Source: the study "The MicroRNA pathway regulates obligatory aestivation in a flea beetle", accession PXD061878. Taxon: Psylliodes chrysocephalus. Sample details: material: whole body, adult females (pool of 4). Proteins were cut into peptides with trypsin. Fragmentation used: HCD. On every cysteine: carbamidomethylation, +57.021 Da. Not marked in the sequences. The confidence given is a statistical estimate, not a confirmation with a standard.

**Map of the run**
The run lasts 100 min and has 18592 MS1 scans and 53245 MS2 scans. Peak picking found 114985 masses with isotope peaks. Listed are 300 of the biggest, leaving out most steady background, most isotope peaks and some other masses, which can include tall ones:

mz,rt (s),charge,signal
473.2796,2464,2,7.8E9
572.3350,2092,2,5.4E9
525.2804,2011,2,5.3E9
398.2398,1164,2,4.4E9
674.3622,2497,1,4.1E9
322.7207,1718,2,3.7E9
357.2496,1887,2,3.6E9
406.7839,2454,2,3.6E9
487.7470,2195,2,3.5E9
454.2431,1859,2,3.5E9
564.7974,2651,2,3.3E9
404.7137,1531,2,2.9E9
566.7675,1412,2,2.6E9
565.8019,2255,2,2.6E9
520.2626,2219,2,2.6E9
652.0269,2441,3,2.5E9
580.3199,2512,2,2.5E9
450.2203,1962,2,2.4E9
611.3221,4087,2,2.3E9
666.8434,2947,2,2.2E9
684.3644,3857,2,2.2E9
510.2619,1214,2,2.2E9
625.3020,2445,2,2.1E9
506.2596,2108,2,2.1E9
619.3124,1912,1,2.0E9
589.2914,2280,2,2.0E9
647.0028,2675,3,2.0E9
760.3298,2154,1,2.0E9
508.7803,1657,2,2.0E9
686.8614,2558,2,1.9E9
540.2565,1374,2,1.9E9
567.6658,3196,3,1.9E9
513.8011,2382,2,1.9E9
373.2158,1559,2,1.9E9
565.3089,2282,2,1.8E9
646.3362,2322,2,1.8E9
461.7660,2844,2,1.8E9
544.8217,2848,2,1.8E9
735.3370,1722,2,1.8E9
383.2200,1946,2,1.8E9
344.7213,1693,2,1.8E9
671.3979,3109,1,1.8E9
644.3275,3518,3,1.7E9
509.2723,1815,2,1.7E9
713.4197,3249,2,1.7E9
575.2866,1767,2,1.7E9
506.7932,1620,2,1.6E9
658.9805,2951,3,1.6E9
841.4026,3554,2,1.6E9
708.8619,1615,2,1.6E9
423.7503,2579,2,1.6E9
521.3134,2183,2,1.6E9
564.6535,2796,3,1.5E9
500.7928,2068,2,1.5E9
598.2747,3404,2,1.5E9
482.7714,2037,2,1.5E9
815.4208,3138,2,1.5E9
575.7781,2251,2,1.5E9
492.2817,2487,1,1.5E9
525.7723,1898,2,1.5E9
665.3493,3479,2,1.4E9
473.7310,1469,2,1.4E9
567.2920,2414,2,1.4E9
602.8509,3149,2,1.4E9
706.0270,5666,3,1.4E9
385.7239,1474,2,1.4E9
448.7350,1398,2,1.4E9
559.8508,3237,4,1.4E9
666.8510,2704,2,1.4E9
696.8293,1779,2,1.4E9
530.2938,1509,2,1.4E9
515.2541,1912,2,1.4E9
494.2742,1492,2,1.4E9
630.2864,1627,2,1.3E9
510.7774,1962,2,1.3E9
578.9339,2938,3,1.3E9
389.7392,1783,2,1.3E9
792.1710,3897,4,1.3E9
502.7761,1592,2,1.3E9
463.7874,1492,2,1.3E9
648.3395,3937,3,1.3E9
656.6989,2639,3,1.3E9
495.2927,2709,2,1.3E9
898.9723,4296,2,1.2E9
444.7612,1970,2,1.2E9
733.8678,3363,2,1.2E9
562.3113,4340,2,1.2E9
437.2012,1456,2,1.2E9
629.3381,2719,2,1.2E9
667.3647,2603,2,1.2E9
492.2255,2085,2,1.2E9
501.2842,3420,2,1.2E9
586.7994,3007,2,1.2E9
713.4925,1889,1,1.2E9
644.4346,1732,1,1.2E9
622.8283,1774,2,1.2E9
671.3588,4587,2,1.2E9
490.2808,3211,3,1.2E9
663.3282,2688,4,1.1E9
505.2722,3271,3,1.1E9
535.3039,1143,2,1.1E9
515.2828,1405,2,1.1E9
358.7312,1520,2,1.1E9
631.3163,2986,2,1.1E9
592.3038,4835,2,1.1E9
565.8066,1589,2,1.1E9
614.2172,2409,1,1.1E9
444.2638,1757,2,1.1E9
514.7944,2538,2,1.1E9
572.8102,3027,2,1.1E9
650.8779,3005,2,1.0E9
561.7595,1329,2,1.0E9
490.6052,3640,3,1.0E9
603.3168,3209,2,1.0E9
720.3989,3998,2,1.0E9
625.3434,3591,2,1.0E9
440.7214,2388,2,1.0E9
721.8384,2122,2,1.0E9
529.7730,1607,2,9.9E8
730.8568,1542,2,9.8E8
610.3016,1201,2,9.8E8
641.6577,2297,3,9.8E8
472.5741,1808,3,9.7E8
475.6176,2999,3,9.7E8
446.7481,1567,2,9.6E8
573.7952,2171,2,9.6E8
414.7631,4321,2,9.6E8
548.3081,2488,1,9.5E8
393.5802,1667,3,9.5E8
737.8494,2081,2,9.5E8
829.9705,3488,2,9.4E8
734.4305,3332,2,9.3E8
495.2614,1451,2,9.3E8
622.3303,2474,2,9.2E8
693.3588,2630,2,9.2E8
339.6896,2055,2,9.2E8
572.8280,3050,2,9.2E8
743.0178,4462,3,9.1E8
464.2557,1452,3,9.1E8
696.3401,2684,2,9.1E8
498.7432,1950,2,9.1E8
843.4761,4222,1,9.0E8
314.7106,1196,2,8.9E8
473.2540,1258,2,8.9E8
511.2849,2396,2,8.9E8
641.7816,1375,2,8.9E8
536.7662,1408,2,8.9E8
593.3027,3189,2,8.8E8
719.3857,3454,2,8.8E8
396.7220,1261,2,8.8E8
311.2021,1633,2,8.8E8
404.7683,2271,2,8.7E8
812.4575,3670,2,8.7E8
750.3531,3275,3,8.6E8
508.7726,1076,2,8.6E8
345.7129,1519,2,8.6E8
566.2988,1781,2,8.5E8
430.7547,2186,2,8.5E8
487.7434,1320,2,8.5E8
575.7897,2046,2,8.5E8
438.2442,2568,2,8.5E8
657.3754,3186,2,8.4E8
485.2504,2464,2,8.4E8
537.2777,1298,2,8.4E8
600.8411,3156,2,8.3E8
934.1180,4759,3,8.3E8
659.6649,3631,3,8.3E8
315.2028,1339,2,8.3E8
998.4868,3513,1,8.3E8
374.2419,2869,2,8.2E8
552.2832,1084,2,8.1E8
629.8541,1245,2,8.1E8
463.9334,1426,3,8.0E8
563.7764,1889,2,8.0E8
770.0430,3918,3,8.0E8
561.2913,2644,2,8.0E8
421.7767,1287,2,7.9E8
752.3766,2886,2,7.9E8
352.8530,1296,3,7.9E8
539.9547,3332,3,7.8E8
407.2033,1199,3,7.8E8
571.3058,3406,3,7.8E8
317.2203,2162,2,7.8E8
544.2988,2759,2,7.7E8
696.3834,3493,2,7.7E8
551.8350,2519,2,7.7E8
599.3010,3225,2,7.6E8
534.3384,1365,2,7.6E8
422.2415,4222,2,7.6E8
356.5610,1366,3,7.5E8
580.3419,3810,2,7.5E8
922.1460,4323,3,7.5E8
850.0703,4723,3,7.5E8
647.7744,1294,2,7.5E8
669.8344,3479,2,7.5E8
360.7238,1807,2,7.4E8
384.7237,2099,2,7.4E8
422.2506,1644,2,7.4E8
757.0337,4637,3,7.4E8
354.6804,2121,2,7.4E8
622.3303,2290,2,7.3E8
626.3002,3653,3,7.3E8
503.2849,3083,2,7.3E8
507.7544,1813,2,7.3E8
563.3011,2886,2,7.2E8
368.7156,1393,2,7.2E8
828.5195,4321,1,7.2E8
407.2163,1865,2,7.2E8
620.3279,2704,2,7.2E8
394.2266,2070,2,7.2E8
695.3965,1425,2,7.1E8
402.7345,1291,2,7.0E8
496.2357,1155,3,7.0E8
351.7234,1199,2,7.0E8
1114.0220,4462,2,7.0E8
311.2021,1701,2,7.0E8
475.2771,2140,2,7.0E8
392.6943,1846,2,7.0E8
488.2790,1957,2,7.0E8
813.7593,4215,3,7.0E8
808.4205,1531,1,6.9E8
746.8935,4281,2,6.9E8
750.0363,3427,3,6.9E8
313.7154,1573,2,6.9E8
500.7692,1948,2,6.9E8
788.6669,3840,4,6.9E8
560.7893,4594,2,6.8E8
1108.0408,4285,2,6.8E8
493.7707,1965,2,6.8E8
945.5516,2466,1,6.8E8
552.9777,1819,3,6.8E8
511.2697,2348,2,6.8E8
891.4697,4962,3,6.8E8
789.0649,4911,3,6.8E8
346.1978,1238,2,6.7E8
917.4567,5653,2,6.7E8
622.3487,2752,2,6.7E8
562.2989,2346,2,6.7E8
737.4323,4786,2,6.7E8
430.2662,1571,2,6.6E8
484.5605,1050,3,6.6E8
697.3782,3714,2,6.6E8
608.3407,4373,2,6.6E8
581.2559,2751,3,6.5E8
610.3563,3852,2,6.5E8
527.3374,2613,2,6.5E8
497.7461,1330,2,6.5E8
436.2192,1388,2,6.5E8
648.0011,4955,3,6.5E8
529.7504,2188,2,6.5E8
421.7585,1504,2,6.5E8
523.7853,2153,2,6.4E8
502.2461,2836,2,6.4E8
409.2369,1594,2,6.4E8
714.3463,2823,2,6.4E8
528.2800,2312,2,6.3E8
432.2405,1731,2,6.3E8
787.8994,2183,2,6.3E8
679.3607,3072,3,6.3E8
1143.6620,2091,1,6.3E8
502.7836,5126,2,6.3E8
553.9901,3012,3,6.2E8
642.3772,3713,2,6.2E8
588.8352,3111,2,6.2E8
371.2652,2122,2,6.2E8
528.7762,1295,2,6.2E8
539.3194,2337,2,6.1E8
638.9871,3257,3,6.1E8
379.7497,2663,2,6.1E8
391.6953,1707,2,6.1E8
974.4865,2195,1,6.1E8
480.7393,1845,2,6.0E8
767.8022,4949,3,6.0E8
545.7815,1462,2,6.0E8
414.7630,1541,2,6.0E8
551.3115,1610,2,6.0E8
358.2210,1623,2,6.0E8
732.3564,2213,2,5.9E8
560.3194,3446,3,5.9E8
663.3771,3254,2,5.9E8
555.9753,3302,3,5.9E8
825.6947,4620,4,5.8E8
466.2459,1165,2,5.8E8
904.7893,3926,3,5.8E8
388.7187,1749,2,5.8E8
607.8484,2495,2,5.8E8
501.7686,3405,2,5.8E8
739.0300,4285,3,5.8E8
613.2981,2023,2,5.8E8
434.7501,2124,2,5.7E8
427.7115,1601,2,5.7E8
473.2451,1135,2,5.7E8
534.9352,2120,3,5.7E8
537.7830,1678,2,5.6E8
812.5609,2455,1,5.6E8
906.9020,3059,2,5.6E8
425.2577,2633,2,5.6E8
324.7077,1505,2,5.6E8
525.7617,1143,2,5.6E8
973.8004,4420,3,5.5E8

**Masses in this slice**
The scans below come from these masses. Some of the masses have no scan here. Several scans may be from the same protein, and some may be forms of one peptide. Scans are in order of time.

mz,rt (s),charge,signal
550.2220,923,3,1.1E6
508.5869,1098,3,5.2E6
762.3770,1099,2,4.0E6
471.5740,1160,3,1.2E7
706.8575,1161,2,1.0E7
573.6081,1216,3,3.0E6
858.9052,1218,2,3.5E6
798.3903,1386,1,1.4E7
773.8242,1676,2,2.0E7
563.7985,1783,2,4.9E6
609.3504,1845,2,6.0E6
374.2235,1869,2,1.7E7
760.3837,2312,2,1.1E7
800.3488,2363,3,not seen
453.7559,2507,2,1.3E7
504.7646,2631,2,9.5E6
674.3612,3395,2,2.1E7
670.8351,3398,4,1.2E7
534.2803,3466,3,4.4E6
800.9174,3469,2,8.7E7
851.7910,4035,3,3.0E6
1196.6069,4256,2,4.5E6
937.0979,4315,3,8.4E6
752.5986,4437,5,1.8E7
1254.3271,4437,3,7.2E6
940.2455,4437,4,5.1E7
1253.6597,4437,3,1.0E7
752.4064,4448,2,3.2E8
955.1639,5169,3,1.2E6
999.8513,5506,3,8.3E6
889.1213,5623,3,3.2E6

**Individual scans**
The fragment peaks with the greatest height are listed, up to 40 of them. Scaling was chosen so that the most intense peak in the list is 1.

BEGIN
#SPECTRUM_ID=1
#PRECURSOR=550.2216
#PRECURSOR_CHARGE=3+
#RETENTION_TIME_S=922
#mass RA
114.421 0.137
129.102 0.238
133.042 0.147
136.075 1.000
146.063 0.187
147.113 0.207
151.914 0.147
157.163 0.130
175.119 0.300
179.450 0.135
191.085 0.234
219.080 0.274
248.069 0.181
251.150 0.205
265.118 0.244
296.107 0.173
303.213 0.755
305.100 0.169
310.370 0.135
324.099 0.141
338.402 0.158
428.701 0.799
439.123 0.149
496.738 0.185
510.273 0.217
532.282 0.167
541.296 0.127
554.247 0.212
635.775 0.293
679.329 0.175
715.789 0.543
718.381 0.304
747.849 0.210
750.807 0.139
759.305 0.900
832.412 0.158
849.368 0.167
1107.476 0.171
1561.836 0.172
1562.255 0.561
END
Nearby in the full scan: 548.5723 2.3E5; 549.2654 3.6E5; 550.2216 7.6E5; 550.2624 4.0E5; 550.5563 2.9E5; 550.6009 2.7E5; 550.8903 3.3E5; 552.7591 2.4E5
What it could be:
1. MSCYDCNSVNDKR 0.99
What each peak is:
175.119 y1+ +R
303.213 y2+ +K
532.282 y4+ +ND
718.381 y6+ +SV
832.412 y7+ +N
496.738 y8++ +C
1107.476 y9+ +D
554.247 y9++
635.775 y10++ +Y
715.789 y11++ +C
759.305 y12++ +S
219.080 b2+ +MS
191.085 a2+
248.069 internal SC
296.107 internal CY-CO
324.099 internal CY
133.042 imm C(cam)
136.075 imm Y

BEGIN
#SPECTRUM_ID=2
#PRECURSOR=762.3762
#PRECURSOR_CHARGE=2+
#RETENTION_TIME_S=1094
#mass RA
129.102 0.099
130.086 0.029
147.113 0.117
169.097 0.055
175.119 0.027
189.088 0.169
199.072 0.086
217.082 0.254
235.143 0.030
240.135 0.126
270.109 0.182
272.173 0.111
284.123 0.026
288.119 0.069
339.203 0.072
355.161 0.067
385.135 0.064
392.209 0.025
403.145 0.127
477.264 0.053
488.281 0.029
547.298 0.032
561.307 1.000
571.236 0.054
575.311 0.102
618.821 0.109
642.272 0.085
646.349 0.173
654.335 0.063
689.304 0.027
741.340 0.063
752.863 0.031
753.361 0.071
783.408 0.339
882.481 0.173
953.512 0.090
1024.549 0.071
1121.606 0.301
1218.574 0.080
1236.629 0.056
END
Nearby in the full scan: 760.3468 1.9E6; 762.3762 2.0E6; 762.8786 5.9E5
What it could be:
1. DTADPAAVHASGNGLK 0.99
What each peak is:
147.113 y1+ +K
488.281 y5+
575.311 y6+ +S
646.349 y7+ +A
783.408 y8+ +H
392.209 y8++
882.481 y9+ +V
953.512 y10+ +A
477.264 y10++
1024.549 y11+ +A
1121.606 y12+ +P
561.307 y12++
1236.629 y13+ +D
618.821 y13++
654.335 y14++ +A
217.082 b2+ +DT
288.119 b3+ +A
403.145 b4+ +D
571.236 b6+ +PA
642.272 b7+ +A
741.340 b8+ +V
129.102 y1-H2O+
130.086 y1-NH3+
199.072 b2-H2O+
270.109 b3-H2O+
385.135 b4-H2O+
189.088 a2+
753.361 p-H2O++
169.097 internal PA
240.135 internal PAA
284.123 internal ADP
339.203 internal PAAV
355.161 internal ADPA
547.298 internal PAAVHA

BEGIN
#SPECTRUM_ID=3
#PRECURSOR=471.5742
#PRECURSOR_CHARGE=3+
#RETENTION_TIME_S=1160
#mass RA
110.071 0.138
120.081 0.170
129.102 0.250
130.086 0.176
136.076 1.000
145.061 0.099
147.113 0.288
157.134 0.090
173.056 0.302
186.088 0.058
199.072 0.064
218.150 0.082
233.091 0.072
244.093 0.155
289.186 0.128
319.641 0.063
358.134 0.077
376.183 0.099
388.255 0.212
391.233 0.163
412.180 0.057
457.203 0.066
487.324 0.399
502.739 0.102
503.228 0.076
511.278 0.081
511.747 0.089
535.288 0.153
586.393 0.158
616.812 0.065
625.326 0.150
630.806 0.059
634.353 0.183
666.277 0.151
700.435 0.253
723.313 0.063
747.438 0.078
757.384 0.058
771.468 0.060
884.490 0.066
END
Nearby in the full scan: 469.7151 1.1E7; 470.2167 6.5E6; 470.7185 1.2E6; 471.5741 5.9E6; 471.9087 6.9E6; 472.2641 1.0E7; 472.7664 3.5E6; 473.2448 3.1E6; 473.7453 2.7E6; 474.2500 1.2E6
What it could be:
1. YNNHHIVGSPFK 0.99
What each peak is:
147.113 y1+ +K
391.233 y3+ +PF
535.288 y5+ +GS
634.353 y6+ +V
747.438 y7+ +I
884.490 y8+ +H
511.278 y9++ +H
625.326 y11++ +NN
666.277 b5+
511.747 b9++
129.102 y1-H2O+
130.086 y1-NH3+
616.812 y11-NH3++
502.739 b9-H2O++
503.228 b9-NH3++
145.061 internal GS
110.071 imm H
120.081 imm F
136.076 imm Y
Likely also present: DGANVVVAAK, charge 2, m/z 472.26; its peaks: b2+ 173.056, y2+ 218.150, b3+ 244.093, y3+ 289.186, b4+ 358.134, y4+ 388.255, b5+ 457.203, y5+ 487.324, y6+ 586.393, y7+ 700.435, y8+ 771.468

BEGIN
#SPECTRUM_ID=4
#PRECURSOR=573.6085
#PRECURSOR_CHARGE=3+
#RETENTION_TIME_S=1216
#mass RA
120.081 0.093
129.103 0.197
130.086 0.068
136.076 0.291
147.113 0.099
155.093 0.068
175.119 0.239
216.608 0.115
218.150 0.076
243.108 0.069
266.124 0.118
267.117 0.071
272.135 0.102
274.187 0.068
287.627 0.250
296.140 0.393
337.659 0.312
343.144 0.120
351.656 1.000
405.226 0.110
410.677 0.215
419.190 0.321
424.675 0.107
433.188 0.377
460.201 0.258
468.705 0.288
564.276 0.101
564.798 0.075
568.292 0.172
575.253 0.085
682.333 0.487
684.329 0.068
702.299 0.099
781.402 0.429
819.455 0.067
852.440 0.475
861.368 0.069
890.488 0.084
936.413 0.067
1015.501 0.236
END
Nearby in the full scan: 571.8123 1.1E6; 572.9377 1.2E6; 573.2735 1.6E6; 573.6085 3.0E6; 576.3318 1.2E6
What it could be:
1. HQGHNQYAVNYMVR picked at isotope +2 0.99
What each peak is:
175.119 y1+ +R
274.187 y2+ +V
405.226 y3+ +M
568.292 y4+ +Y
682.333 y5+ +N
781.402 y6+ +V
852.440 y7+ +A
1015.501 y8+ +Y
266.124 b2+ +HQ
460.201 b4+ +GH
287.627 b5++ +N
702.299 b6+ +Q
351.656 b6++
433.188 b7++ +Y
936.413 b8+ +A
468.705 b8++
343.144 b6-NH3++
424.675 b7-NH3++
243.108 internal NQ
136.076 imm Y

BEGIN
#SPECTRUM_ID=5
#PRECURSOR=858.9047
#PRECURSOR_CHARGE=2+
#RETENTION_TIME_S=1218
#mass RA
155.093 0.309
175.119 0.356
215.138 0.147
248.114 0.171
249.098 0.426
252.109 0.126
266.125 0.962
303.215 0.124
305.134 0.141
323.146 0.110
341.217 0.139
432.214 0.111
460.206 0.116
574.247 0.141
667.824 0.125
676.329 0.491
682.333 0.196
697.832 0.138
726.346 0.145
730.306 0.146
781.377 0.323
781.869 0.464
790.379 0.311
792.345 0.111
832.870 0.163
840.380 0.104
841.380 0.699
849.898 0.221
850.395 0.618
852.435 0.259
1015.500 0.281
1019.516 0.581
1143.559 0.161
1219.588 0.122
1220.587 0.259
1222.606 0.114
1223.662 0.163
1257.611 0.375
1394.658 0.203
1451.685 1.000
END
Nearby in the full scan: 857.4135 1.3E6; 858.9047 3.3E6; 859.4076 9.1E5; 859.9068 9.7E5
What it could be:
1. HQGHNQYAVNYMVR 0.99
What each peak is:
175.119 y1+ +R
682.333 y5+
852.435 y7+ +AV
1015.500 y8+ +Y
1143.559 y9+ +Q
1257.611 y10+ +N
1394.658 y11+ +H
697.832 y11++
1451.685 y12+ +G
726.346 y12++
790.379 y13++ +Q
266.125 b2+ +HQ
323.146 b3+ +G
460.206 b4+ +H
574.247 b5+ +N
781.869 y13-NH3++
248.114 b2-H2O+
249.098 b2-NH3+
305.134 b3-H2O+
849.898 p-H2O++
850.395 p-NH3++
252.109 internal HN

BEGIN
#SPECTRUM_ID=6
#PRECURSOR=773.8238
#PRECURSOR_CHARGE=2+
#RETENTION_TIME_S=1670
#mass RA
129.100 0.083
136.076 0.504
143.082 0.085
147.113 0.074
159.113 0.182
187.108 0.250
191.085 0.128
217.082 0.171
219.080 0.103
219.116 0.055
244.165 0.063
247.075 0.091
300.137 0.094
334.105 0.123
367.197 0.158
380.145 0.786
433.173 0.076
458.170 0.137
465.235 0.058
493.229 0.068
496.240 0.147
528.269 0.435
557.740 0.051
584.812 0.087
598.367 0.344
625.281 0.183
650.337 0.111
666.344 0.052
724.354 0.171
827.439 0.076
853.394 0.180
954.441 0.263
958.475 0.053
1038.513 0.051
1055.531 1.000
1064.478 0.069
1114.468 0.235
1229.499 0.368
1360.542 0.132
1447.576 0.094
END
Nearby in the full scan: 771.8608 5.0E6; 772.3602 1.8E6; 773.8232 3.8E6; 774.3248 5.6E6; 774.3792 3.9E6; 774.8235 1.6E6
What it could be:
1. VSMDCTEVEEGYK 0.99
What each peak is:
147.113 y1+ +K
367.197 y3+ +GY
496.240 y4+ +E
625.281 y5+ +E
724.354 y6+ +V
853.394 y7+ +E
954.441 y8+ +T
1114.468 y9+ +C
557.740 y9++
1229.499 y10+ +D
1360.542 y11+ +M
1447.576 y12+ +S
187.108 b2+ +VS
433.173 b4+ +MD
129.100 y1-H2O+
300.137 b3-H2O+
159.113 a2+
191.085 internal SM-CO
219.080 internal SM
247.075 internal MD
334.105 internal SMD
136.076 imm Y
Likely also present: TDYLPMNDPTRPK, charge 2, m/z 774.38; its peaks: b2+ 217.082, y2+ 244.165, b3+ 380.145, b4+ 493.229, y5+ 598.367, y7+ 827.439, y8+ 958.475, y9+ 1055.531

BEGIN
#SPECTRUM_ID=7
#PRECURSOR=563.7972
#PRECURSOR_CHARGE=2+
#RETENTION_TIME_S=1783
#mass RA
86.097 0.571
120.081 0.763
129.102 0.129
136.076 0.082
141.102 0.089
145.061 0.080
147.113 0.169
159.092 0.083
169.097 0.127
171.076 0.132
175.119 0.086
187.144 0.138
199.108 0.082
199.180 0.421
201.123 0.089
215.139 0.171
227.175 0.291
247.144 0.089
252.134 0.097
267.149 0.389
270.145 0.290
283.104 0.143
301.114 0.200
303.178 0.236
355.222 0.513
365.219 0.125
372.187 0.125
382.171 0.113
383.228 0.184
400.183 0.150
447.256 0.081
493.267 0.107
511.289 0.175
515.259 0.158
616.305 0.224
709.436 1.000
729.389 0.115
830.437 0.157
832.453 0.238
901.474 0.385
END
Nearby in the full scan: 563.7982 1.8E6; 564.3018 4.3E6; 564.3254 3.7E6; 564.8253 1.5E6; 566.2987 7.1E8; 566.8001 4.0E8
What it could be:
1. FFSGQITAAGK 0.90
What each peak is:
147.113 y1+ +K
447.256 y5+
832.453 y9+
382.171 b3+ +FFS
129.102 y1-H2O+
267.149 a2+
86.097 imm L/I
120.081 imm F
Likely also present: ILATITPDQR, charge 2, m/z 564.32; its peaks: y1+ 175.119, b2+ 227.175, y2+ 303.178, y4+ 515.259, y5+ 616.305, y6+ 729.389, y7+ 830.437, y8+ 901.474

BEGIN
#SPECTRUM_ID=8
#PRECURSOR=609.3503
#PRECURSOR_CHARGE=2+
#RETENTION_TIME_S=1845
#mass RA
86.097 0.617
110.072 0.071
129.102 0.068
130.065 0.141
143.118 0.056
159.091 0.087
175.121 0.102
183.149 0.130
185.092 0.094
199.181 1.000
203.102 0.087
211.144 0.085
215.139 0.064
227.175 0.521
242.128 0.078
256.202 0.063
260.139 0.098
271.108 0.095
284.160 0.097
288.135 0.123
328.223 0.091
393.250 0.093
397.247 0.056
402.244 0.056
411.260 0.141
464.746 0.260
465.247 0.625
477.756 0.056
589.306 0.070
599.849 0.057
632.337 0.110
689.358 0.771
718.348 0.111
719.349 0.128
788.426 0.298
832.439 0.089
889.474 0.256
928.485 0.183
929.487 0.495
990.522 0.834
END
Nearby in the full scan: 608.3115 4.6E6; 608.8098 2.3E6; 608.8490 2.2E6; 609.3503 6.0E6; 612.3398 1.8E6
What it could be:
1. IITTVGTELNR picked at isotope +1 0.99
What each peak is:
175.121 y1+ +R
402.244 y3+ +LN
632.337 y5+ +TE
689.358 y6+ +G
788.426 y7+ +V
889.474 y8+ +T
990.522 y9+ +T
227.175 b2+ +II
328.223 b3+ +T
411.260 b4-H2O+
199.181 a2+
599.849 p-H2O++
185.092 internal TT-H2O
203.102 internal TT
215.139 internal IT
86.097 imm L/I

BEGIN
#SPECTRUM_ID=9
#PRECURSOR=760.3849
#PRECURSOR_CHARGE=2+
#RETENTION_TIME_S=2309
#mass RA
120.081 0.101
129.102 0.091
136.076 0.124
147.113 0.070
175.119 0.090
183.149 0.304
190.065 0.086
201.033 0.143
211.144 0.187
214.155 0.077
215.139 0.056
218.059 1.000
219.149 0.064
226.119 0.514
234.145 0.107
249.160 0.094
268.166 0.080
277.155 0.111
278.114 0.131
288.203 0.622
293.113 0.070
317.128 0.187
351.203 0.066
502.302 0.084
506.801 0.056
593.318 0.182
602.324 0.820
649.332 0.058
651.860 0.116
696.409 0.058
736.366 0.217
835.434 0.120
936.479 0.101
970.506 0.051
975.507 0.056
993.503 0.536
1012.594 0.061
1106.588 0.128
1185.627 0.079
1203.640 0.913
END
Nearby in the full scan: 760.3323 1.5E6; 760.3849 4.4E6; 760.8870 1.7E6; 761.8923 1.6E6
What it could be:
1. GCVPLGTVSCAALSK 0.99
What each peak is:
147.113 y1+ +K
234.145 y2+ +S
649.332 y6+
736.366 y7+ +S
835.434 y8+ +V
936.479 y9+ +T
993.503 y10+ +G
1106.588 y11+ +L
1203.640 y12+ +P
602.324 y12++
651.860 y13++ +V
218.059 b2+ +GC
317.128 b3+ +V
129.102 y1-H2O+
1185.627 y12-H2O+
593.318 y12-H2O++
190.065 a2+
183.149 internal PL-CO
211.144 internal PL
268.166 internal PLG

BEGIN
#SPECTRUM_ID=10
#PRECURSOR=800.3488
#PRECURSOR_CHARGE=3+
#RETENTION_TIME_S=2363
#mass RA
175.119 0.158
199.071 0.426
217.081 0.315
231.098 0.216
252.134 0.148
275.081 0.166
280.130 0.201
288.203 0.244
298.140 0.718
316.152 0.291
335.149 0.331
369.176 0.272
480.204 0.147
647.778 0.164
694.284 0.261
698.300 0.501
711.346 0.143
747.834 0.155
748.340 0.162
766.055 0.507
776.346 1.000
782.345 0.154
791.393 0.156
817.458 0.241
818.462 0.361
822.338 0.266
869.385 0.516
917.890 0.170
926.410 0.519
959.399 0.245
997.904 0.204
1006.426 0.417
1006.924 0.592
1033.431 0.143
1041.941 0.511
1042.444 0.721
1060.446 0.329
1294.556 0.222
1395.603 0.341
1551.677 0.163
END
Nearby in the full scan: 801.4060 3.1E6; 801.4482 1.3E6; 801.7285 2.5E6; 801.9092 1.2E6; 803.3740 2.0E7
What it could be:
1. ESVACNWGVTSFTHQTEECR picked at isotope +1 0.99
What each peak is:
175.119 y1+ +R
335.149 y2+ +C
694.284 y5+ +TEE
822.338 y6+ +Q
959.399 y7+ +H
480.204 y7++
1060.446 y8+ +T
1294.556 y10+ +SF
647.778 y10++
1395.603 y11+ +T
698.300 y11++
747.834 y12++ +V
1551.677 y13+ +G
776.346 y13++
869.385 y14++ +W
926.410 y15++ +N
1006.426 y16++ +C
1041.941 y17++ +A
217.081 b2+ +ES
316.152 b3+ +V
1042.444 y8-H2O+
917.890 y15-NH3++
997.904 y16-NH3++
1033.431 y17-NH3++
199.071 b2-H2O+
298.140 b3-H2O+
369.176 b4-H2O+
231.098 internal TE
275.081 internal CN
748.340 y12++ isotope
1006.924 y16++ isotope

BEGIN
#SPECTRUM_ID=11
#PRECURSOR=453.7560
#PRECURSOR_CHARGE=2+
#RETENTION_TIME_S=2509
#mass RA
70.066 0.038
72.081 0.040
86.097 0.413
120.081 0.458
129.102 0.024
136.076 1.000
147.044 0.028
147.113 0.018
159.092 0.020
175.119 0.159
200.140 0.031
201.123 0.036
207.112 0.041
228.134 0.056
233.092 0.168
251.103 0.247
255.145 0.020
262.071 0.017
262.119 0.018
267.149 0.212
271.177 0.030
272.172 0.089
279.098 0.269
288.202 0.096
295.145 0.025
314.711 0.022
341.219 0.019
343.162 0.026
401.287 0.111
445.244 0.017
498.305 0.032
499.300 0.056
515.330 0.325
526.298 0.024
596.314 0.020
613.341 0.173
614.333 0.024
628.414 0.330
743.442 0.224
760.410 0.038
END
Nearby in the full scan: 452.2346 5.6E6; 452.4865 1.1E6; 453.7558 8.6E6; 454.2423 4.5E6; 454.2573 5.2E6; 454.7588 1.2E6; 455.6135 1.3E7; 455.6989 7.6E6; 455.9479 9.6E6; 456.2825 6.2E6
What it could be:
1. YDINILR 0.99
What each peak is:
175.119 y1+ +R
288.202 y2+ +L
401.287 y3+ +I
515.330 y4+ +N
628.414 y5+ +I
314.711 y5++
743.442 y6+ +D
279.098 b2+ +YD
271.177 y2-NH3+
498.305 y4-NH3+
251.103 a2+
445.244 p-NH3++
200.140 internal IN-CO
228.134 internal IN
341.219 internal INI
343.162 internal DIN
86.097 imm L/I
136.076 imm Y

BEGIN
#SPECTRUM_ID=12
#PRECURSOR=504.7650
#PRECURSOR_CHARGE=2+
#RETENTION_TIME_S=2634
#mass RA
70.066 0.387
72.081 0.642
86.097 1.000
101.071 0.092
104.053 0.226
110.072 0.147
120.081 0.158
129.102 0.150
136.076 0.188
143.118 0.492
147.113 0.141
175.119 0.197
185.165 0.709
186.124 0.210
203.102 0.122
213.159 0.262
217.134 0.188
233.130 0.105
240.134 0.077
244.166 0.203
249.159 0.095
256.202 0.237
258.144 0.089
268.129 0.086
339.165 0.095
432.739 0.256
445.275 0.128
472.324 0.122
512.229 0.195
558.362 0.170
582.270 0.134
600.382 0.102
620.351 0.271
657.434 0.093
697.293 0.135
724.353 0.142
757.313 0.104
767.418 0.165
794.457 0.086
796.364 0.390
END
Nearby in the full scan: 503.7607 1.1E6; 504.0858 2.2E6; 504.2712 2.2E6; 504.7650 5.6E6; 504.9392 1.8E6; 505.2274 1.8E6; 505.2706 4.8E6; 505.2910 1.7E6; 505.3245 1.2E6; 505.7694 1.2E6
What it could be:
1. VIVDEFMR 0.70
2. something unlisted 0.30
What each peak is:
175.119 y1+ +R
582.270 y4+ +EFM
697.293 y5+ +D
796.364 y6+ +V
213.159 b2+ +VI
185.165 a2+
72.081 imm V
86.097 imm L/I
104.053 imm M
120.081 imm F
Likely also present: HTLCMNVVLGIQK, charge 3, m/z 504.94; its peaks: y1+ 147.113, y4+ 445.275, b4+ 512.229, y5+ 558.362, b6+ 757.313

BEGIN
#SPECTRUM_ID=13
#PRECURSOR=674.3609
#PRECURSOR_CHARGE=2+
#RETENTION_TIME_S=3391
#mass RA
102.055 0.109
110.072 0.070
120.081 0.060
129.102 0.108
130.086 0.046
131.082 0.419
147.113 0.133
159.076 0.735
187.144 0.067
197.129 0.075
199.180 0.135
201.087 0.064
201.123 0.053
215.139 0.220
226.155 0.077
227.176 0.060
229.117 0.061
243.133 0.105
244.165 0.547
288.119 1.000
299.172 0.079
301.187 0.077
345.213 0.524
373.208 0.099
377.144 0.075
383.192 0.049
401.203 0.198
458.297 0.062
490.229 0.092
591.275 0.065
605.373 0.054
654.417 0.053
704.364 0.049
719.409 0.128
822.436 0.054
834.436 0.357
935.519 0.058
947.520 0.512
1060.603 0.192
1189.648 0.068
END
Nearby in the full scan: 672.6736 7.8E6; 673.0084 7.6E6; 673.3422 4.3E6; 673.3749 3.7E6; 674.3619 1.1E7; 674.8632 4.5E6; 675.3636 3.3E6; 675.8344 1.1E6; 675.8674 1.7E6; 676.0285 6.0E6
What it could be:
1. SAEILDNFITPK 0.99
What each peak is:
147.113 y1+ +K
244.165 y2+ +P
345.213 y3+ +T
458.297 y4+ +I
719.409 y6+ +NF
834.436 y7+ +D
947.520 y8+ +L
1060.603 y9+ +I
1189.648 y10+ +E
159.076 b2+ +SA
288.119 b3+ +E
401.203 b4+ +I
129.102 y1-H2O+
130.086 y1-NH3+
226.155 y2-H2O+
383.192 b4-H2O+
131.082 a2+
373.208 a4+
187.144 internal IT-CO
197.129 internal IT-H2O
199.180 internal IL-CO
201.087 internal AE
201.123 internal LD-CO
215.139 internal IT
227.176 internal IL
229.117 internal LD
243.133 internal EI
377.144 internal DNF
490.229 internal LDNF
102.055 imm E
120.081 imm F

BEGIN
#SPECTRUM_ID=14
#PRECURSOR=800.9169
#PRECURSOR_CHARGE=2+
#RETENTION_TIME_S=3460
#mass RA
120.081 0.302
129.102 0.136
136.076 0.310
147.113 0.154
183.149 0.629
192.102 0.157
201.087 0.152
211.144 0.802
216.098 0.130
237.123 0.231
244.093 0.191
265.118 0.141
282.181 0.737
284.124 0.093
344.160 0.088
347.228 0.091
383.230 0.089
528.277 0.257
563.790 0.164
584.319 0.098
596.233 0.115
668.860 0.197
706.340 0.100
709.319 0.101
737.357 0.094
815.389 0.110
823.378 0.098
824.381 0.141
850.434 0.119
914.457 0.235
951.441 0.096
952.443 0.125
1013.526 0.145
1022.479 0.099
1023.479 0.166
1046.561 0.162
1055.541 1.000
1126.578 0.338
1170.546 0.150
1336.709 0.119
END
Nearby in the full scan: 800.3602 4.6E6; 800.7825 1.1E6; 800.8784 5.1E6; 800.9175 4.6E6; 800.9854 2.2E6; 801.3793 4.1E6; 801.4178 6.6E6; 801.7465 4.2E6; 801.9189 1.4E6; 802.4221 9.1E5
What it could be:
1. YTPLAPGDYYISIK 0.90
What each peak is:
147.113 y1+ +K
347.228 y3+ +SI
1055.541 y9+
528.277 y9++
1126.578 y10+ +A
563.790 y10++
1336.709 y12+ +PL
668.860 y12++
265.118 b2+ +YT
815.389 b8+
129.102 y1-H2O+
344.160 b3-H2O+
237.123 a2+
282.181 internal PLA
383.230 internal TPLA
596.233 internal PGDYY
709.319 internal PGDYYI
136.076 imm Y

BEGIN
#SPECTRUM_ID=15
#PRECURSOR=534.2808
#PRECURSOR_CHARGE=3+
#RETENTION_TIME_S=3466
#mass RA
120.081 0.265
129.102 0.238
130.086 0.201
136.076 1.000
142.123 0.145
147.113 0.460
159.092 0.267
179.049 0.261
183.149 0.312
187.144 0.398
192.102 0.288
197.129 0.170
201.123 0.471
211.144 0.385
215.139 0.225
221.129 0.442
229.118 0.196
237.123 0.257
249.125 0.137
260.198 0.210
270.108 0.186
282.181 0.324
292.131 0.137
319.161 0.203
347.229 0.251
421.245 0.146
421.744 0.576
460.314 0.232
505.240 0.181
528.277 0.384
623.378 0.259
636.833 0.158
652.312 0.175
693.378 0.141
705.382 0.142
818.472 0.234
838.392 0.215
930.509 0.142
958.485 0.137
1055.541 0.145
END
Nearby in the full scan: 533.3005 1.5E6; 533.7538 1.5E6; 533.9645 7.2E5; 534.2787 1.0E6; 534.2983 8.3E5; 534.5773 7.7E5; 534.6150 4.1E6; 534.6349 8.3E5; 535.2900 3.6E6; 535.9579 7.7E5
Same neutral mass as scan 14, at another charge and at about the same time. Recurring here: scan 14's y1+, y3+, y9+ and y9++.
What it could be:
1. YTPLAPGDYYISIK 0.99
What each peak is:
147.113 y1+ +K
260.198 y2+ +I
347.229 y3+ +S
460.314 y4+ +I
623.378 y5+ +Y
958.485 y8+ +GDY
1055.541 y9+ +P
528.277 y9++
129.102 y1-H2O+
130.086 y1-NH3+
237.123 a2+
270.108 internal PGD
282.181 internal PLA
136.076 imm Y

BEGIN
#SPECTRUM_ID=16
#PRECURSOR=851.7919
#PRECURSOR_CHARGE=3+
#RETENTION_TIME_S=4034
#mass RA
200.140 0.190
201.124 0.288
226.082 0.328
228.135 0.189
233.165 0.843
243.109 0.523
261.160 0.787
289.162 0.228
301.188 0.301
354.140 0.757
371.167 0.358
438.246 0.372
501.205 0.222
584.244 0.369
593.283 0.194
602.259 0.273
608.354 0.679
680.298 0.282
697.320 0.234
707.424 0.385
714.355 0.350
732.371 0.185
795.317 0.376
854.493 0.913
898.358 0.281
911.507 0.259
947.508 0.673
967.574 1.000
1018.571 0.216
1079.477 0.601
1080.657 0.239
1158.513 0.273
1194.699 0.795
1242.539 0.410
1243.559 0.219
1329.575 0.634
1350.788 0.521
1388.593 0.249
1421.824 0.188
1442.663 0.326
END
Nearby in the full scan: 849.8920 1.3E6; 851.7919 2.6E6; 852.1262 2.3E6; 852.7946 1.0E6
What it could be:
1. QNQFTISAQNAGVNILFVGIHGPK 0.99
What each peak is:
301.188 y3+ +GPK
438.246 y4+ +H
608.354 y6+ +GI
707.424 y7+ +V
854.493 y8+ +F
967.574 y9+ +L
1080.657 y10+ +I
1194.699 y11+ +N
1350.788 y13+ +GV
1421.824 y14+ +A
911.507 y18++
1018.571 y20++ +TI
243.109 b2+ +QN
371.167 b3+ +Q
732.371 b6+ +FTI
226.082 b2-NH3+
354.140 b3-NH3+
501.205 b4-NH3+
602.259 b5-NH3+
714.355 b6-H2O+
1243.559 b12-NH3+
200.140 internal NI-CO
201.124 internal IS
228.135 internal NI
233.165 internal LF-CO
261.160 internal LF

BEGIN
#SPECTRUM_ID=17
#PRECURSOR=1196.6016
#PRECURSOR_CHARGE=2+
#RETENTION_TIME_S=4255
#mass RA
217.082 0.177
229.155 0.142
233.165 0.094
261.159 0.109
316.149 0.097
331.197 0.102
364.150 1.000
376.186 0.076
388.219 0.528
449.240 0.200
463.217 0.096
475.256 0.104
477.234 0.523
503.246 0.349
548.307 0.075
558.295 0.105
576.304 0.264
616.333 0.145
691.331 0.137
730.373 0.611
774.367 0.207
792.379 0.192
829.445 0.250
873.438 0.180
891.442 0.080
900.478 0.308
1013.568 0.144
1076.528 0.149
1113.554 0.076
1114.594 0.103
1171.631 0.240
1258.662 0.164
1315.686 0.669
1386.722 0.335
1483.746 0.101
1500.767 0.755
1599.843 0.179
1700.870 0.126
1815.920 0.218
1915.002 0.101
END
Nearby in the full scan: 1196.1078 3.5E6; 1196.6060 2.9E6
What it could be:
1. TDFIVDTVNAGSGTLAVNIDGPSK picked at isotope +1 0.99
What each peak is:
331.197 y3+ +PSK
388.219 y4+ +G
503.246 y5+ +D
616.333 y6+ +I
730.373 y7+ +N
829.445 y8+ +V
900.478 y9+ +A
1013.568 y10+ +L
1171.631 y12+ +GT
1258.662 y13+ +S
1315.686 y14+ +G
1386.722 y15+ +A
1500.767 y16+ +N
1599.843 y17+ +V
1700.870 y18+ +T
1815.920 y19+ +D
217.082 b2+ +TD
364.150 b3+ +F
477.234 b4+ +I
576.304 b5+ +V
691.331 b6+ +D
792.379 b7+ +T
891.442 b8+ +V
1076.528 b10+ +NA
1483.746 y16-NH3+
558.295 b5-H2O+
774.367 b7-H2O+
873.438 b8-H2O+
449.240 a4+
548.307 a5+
233.165 internal FI-CO
261.159 internal FI
316.149 internal VDT
376.186 internal DFI
475.256 internal DFIV

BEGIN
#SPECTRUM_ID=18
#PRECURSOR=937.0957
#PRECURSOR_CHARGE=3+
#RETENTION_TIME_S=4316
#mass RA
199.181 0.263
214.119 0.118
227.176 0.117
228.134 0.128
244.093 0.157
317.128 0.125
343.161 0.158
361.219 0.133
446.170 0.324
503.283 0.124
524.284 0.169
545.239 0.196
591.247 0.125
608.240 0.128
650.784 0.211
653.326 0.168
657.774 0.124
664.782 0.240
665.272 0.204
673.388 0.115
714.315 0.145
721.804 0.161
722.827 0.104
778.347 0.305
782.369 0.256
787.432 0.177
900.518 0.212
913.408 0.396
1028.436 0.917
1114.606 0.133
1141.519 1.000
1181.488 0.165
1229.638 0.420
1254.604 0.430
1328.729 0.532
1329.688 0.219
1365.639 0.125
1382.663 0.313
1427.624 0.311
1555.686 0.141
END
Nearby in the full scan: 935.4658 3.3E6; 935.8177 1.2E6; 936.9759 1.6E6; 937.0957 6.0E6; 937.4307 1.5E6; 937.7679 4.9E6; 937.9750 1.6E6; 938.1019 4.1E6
What it could be:
1. IIGPSGHEDDCFVQIIDMEEYSVR 0.99
What each peak is:
361.219 y3+ +SVR
524.284 y4+ +Y
653.326 y5+ +E
782.369 y6+ +E
913.408 y7+ +M
1028.436 y8+ +D
1141.519 y9+ +I
1254.604 y10+ +I
1382.663 y11+ +Q
227.176 b2+ +II
1181.488 b11+
591.247 b11++
664.782 b12++ +F
1427.624 b13+ +V
714.315 b13++
1555.686 b14+ +Q
778.347 b14++
1365.639 y11-NH3+
199.181 a2+
228.134 internal VQ

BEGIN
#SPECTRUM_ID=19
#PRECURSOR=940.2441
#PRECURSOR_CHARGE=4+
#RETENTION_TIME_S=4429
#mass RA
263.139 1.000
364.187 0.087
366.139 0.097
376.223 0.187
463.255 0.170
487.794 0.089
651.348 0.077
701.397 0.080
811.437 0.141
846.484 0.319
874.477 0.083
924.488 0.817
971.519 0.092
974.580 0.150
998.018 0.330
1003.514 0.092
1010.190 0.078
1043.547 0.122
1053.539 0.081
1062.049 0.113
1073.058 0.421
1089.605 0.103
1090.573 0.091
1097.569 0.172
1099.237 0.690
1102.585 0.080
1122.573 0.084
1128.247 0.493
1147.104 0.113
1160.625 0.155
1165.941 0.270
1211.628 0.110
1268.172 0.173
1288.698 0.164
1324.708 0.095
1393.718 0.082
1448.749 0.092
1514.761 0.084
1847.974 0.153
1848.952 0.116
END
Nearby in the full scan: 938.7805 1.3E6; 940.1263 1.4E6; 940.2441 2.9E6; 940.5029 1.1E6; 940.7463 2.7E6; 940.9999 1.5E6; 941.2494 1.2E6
What it could be:
1. VYISPAVGDAHLLEVAQFPEGYIQADKPSQFIVR 0.99
What each peak is:
846.484 y7+
974.580 y8+ +K
487.794 y8++
1089.605 y9+ +D
1288.698 y11+ +QA
701.397 y12++ +I
811.437 y14++ +GY
1847.974 y16+ +PE
924.488 y16++
998.018 y17++ +F
1062.049 y18++ +Q
1147.104 y20++ +VA
1211.628 y21++ +E
1268.172 y22++ +L
1324.708 y23++ +L
1010.190 y27+++
1099.237 y30+++ +PAV
1128.247 y31+++ +S
1165.941 y32+++ +I
263.139 b2+ +VY
376.223 b3+ +I
463.255 b4+ +S
1097.569 b21++
1053.539 y18-NH3++
364.187 internal YIS

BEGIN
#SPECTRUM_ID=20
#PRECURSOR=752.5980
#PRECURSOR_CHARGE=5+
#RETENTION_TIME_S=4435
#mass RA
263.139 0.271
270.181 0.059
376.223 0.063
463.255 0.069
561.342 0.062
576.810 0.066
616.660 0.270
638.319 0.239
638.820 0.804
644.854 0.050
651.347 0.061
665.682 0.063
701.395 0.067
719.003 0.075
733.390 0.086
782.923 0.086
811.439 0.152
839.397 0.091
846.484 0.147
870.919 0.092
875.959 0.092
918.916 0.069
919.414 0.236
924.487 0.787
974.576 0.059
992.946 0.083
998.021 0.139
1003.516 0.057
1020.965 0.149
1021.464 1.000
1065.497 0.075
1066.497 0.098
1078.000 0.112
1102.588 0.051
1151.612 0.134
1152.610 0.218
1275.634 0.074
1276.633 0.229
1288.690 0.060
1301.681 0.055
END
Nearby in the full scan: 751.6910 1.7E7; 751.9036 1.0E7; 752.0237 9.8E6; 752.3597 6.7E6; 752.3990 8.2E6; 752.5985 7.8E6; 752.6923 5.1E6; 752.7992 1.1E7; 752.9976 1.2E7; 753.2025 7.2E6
What it could be:
1. VYISPAVGDAHLLEVAQFPEGYIQADKPSQFIVR picked at isotope +1 0.90
What each peak is:
846.484 y7+
974.576 y8+ +K
1288.690 y11+ +QAD
644.854 y11++
701.395 y12++ +I
811.439 y14++ +GY
875.959 y15++ +E
924.487 y16++ +P
616.660 y16+++
998.021 y17++ +F
665.682 y17+++
263.139 b2+ +VY
376.223 b3+ +I
463.255 b4+ +S
733.390 b14++
782.923 b15++ +V

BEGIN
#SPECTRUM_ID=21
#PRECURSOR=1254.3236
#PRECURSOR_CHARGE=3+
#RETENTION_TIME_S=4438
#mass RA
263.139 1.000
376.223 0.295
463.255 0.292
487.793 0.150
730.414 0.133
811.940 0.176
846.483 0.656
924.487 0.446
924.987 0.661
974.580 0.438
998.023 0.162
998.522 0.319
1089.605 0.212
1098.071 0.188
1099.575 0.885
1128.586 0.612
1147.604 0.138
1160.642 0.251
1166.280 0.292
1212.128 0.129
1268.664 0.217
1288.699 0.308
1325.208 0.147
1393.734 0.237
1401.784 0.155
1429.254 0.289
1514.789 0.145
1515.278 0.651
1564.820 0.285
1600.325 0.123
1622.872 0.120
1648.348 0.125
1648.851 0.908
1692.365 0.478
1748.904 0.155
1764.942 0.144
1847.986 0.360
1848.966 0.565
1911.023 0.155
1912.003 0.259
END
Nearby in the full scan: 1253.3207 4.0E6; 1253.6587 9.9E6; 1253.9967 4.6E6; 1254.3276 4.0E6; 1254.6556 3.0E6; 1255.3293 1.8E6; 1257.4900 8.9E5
What it could be:
1. VYISPAVGDAHLLEVAQ[+0.9840]FPEGYIQADKPSQFIVR picked at isotope +2 0.90
What each peak is:
846.483 y7+
974.580 y8+ +K
487.793 y8++
1089.605 y9+ +D
1160.642 y10+ +A
1288.699 y11+ +Q
1401.784 y12+ +I
1847.986 y16+
924.487 y16++
998.023 y17++ +F
1147.604 y20++ +VAQ[+0.9840]
1212.128 y21++ +E
1268.664 y22++ +L
1325.208 y23++ +L
1393.734 y24++ +H
1429.254 y25++ +A
1515.278 y27++ +GD
1600.325 y29++ +AV
1648.851 y30++ +P
1692.365 y31++ +S
1128.586 y31+++
1748.904 y32++ +I
1166.280 y32+++
263.139 b2+ +VY
376.223 b3+ +I
463.255 b4+ +S
730.414 b7+ +PAV
1564.820 b15+
1764.942 b17+ +AQ[+0.9840]
1912.003 b18+ +F
1098.071 b21++ +PEG
924.987 y16++ isotope
998.522 y17++ isotope

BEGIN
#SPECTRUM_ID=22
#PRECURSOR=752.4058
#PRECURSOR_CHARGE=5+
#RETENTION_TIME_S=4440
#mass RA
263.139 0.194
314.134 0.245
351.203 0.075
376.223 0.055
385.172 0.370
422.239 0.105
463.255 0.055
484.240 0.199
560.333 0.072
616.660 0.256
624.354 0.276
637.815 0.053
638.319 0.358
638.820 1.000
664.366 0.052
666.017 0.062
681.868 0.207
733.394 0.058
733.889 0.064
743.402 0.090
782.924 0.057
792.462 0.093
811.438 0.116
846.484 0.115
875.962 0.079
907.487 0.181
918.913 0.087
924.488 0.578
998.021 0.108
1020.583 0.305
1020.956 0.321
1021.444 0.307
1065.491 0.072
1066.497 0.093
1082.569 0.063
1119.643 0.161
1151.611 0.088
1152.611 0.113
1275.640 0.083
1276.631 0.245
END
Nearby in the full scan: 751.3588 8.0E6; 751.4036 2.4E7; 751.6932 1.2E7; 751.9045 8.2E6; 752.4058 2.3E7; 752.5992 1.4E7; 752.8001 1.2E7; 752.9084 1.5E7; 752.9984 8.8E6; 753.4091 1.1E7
Same neutral mass as scan 19, at another charge and at about the same time. Recurring here: scan 19's b2+, b3+, b4+, y7+, y14++, y16++ and y17++.
What it could be:
1. VYISPAVGDAHLLEVAQFPEGYIQADKPSQFIVR 0.90
What each peak is:
846.484 y7+
811.438 y14++
875.962 y15++ +E
924.488 y16++ +P
616.660 y16+++
998.021 y17++ +F
263.139 b2+ +VY
376.223 b3+ +I
463.255 b4+ +S
733.394 b14++
782.924 b15++ +V
733.889 b14++ isotope

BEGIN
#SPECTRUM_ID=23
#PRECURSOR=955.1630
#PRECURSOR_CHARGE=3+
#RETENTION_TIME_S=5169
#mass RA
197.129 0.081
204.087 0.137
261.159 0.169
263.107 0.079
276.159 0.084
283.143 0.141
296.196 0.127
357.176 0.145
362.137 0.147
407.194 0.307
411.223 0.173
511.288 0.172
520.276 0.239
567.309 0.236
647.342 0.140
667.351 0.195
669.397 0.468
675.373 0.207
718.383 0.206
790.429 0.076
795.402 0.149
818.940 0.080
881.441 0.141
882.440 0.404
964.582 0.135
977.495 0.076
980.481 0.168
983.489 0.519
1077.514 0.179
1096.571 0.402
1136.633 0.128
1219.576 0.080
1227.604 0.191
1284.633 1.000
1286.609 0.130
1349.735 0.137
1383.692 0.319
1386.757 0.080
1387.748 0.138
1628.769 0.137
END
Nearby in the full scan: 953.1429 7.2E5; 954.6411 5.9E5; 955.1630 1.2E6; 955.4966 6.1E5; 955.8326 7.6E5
What it could be:
1. AKLDQIPVVDGVGGMVGMLTSQFLMEK 0.99
What each peak is:
276.159 y2+ +EK
407.194 y3+ +M
520.276 y4+ +L
667.351 y5+ +F
795.402 y6+ +Q
882.440 y7+ +S
983.489 y8+ +T
1096.571 y9+ +L
1227.604 y10+ +M
1284.633 y11+ +G
1383.692 y12+ +V
1628.769 y15+ +GGM
669.397 b6+
964.582 b9+ +PVV
1136.633 b11+ +DG
1349.735 b14+ +VGG
675.373 b14++
790.429 b16++ +MV
818.940 b17++ +G
296.196 b3-NH3+
411.223 b4-NH3+
197.129 internal PV
261.159 internal FL
357.176 internal LDQ
567.309 internal PVVDGV

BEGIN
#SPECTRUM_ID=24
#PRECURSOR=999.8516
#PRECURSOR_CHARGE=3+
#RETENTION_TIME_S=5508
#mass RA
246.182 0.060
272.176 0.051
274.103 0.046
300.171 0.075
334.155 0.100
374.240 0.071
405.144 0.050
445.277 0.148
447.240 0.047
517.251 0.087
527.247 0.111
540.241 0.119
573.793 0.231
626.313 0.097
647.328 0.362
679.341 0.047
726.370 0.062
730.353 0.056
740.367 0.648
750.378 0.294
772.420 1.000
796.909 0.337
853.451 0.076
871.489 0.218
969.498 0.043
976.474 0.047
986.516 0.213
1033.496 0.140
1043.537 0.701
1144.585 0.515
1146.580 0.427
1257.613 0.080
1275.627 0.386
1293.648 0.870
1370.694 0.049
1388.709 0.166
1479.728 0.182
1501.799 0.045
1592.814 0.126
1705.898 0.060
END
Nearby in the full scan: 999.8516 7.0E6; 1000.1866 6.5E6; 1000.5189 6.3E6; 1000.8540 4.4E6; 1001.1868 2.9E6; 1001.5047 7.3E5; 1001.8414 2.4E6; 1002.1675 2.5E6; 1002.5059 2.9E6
What it could be: unknown

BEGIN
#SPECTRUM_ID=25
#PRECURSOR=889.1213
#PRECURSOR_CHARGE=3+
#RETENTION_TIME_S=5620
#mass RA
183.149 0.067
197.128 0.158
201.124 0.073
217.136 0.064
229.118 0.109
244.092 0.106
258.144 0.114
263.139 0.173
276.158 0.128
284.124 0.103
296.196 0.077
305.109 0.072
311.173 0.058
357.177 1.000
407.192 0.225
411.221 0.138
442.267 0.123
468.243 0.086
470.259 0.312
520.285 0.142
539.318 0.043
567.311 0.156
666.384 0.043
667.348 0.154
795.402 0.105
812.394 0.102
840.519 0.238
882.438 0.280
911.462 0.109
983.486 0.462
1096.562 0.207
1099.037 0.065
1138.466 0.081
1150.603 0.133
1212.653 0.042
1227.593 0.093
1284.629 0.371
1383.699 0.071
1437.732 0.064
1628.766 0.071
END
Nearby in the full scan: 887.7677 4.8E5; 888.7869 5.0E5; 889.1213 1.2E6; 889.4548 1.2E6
What it could be:
1. LDQIPVVDGVGGMVGMLTSQFLMEK picked at isotope +1 0.99
What each peak is:
276.158 y2+ +EK
407.192 y3+ +M
520.285 y4+ +L
667.348 y5+ +F
795.402 y6+ +Q
882.438 y7+ +S
983.486 y8+ +T
1096.562 y9+ +L
1227.593 y10+ +M
1284.629 y11+ +G
1383.699 y12+ +V
1628.766 y15+ +GGM
229.118 b2+ +LD
357.177 b3+ +Q
470.259 b4+ +I
567.311 b5+ +P
666.384 b6+ +V
1150.603 b12+
1437.732 b15+ +MVG
258.144 y2-H2O+
201.124 a2+
442.267 a4+
539.318 a5+
197.128 internal PV
244.092 internal DQ
296.196 internal PVV
411.221 internal PVVD
468.243 internal PVVDG

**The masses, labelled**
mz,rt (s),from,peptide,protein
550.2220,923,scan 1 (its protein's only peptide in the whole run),MSCYDCNSVNDKR,Protein sleepless (A0A9P0GGL2) (rests on one peptide)
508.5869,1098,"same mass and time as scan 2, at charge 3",DTADPAAVHASGNGLK,Filamin (A0A9P0GBA2)
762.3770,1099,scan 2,DTADPAAVHASGNGLK,Filamin (A0A9P0GBA2)
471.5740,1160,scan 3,YNNHHIVGSPFK,Filamin (A0A9P0GBA2)
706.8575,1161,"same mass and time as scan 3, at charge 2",YNNHHIVGSPFK,Filamin (A0A9P0GBA2)
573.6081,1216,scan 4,HQGHNQYAVNYMVR picked at isotope +2,Filamin (A0A9P0GBA2)
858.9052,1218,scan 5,HQGHNQYAVNYMVR,Filamin (A0A9P0GBA2)
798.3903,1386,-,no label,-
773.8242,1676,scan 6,VSMDCTEVEEGYK,Filamin (A0A9P0GBA2)
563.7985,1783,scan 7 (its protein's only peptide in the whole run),FFSGQITAAGK,"NAD(P) transhydrogenase, mitochondrial (A0A9P0CQP4) (rests on one peptide)"
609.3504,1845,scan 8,IITTVGTELNR picked at isotope +1,Uncharacterized protein (A0A9P0GA08)
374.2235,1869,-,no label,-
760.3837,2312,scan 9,GCVPLGTVSCAALSK,Sodefrin-like factor (A0A9P0GAZ1)
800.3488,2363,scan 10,ESVACNWGVTSFTHQTEECR picked at isotope +1,Sodefrin-like factor (A0A9P0GAZ1)
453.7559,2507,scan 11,YDINILR,Uncharacterized protein (A0A9P0GA08)
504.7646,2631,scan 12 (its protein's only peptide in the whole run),VIVDEFMR (uncertain),"Ubiquitin-like domain-containing protein (A0A9P0CQI0), if the peptide is right (rests on one peptide)"
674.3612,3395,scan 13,SAEILDNFITPK,Sodefrin-like factor (A0A9P0GAZ1)
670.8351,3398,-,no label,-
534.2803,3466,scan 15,YTPLAPGDYYISIK,Filamin (A0A9P0GBA2)
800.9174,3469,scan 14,YTPLAPGDYYISIK,Filamin (A0A9P0GBA2)
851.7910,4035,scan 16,QNQFTISAQNAGVNILFVGIHGPK,Filamin (A0A9P0GBA2)
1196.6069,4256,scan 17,TDFIVDTVNAGSGTLAVNIDGPSK picked at isotope +1,Filamin (A0A9P0GBA2)
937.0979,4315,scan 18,IIGPSGHEDDCFVQIIDMEEYSVR,Filamin (A0A9P0GBA2)
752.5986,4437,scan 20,VYISPAVGDAHLLEVAQFPEGYIQADKPSQFIVR picked at isotope +1,Filamin (A0A9P0GBA2)
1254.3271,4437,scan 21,VYISPAVGDAHLLEVAQ[+0.9840]FPEGYIQADKPSQFIVR picked at isotope +2,Filamin (A0A9P0GBA2)
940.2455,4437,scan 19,VYISPAVGDAHLLEVAQFPEGYIQADKPSQFIVR,Filamin (A0A9P0GBA2)
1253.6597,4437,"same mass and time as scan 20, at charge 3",VYISPAVGDAHLLEVAQFPEGYIQADKPSQFIVR picked at isotope +1,Filamin (A0A9P0GBA2)
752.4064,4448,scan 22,VYISPAVGDAHLLEVAQFPEGYIQADKPSQFIVR,Filamin (A0A9P0GBA2)
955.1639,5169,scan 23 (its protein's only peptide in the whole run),AKLDQIPVVDGVGGMVGMLTSQFLMEK,Cystathionine beta-synthase (A0A9P0D205) (rests on one peptide)
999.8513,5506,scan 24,no label,-
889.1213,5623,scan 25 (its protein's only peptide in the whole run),LDQIPVVDGVGGMVGMLTSQFLMEK picked at isotope +1,Cystathionine beta-synthase (A0A9P0D205) (rests on one peptide)

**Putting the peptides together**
- Scans 2, 3, 4, 5, 6, 14, 15, 16, 17, 18, 19, 20, 21 and 22: 9 peptides of Filamin (PSYICH_LOCUS4462, A0A9P0GBA2). These scans cover residues 582-615, 627-650, 682-697, 705-741, 744-769, 833-856 and 866-879 of its 904 residues.
- Scans 8 and 11: 2 peptides of Uncharacterized protein (PSYICH_LOCUS4432, A0A9P0GA08). These scans cover residues 433-439 and 662-672 of its 1023 residues.
- Scans 9, 10 and 13: 3 peptides of Sodefrin-like factor (PSYICH_LOCUS7237, A0A9P0GAZ1). These scans cover residues 30-61 and 79-93 of its 230 residues.
- Scans 23 and 25: 2 peptides of Cystathionine beta-synthase (PSYICH_LOCUS10990, A0A9P0D205). These scans cover residues 430-456 of its 527 residues.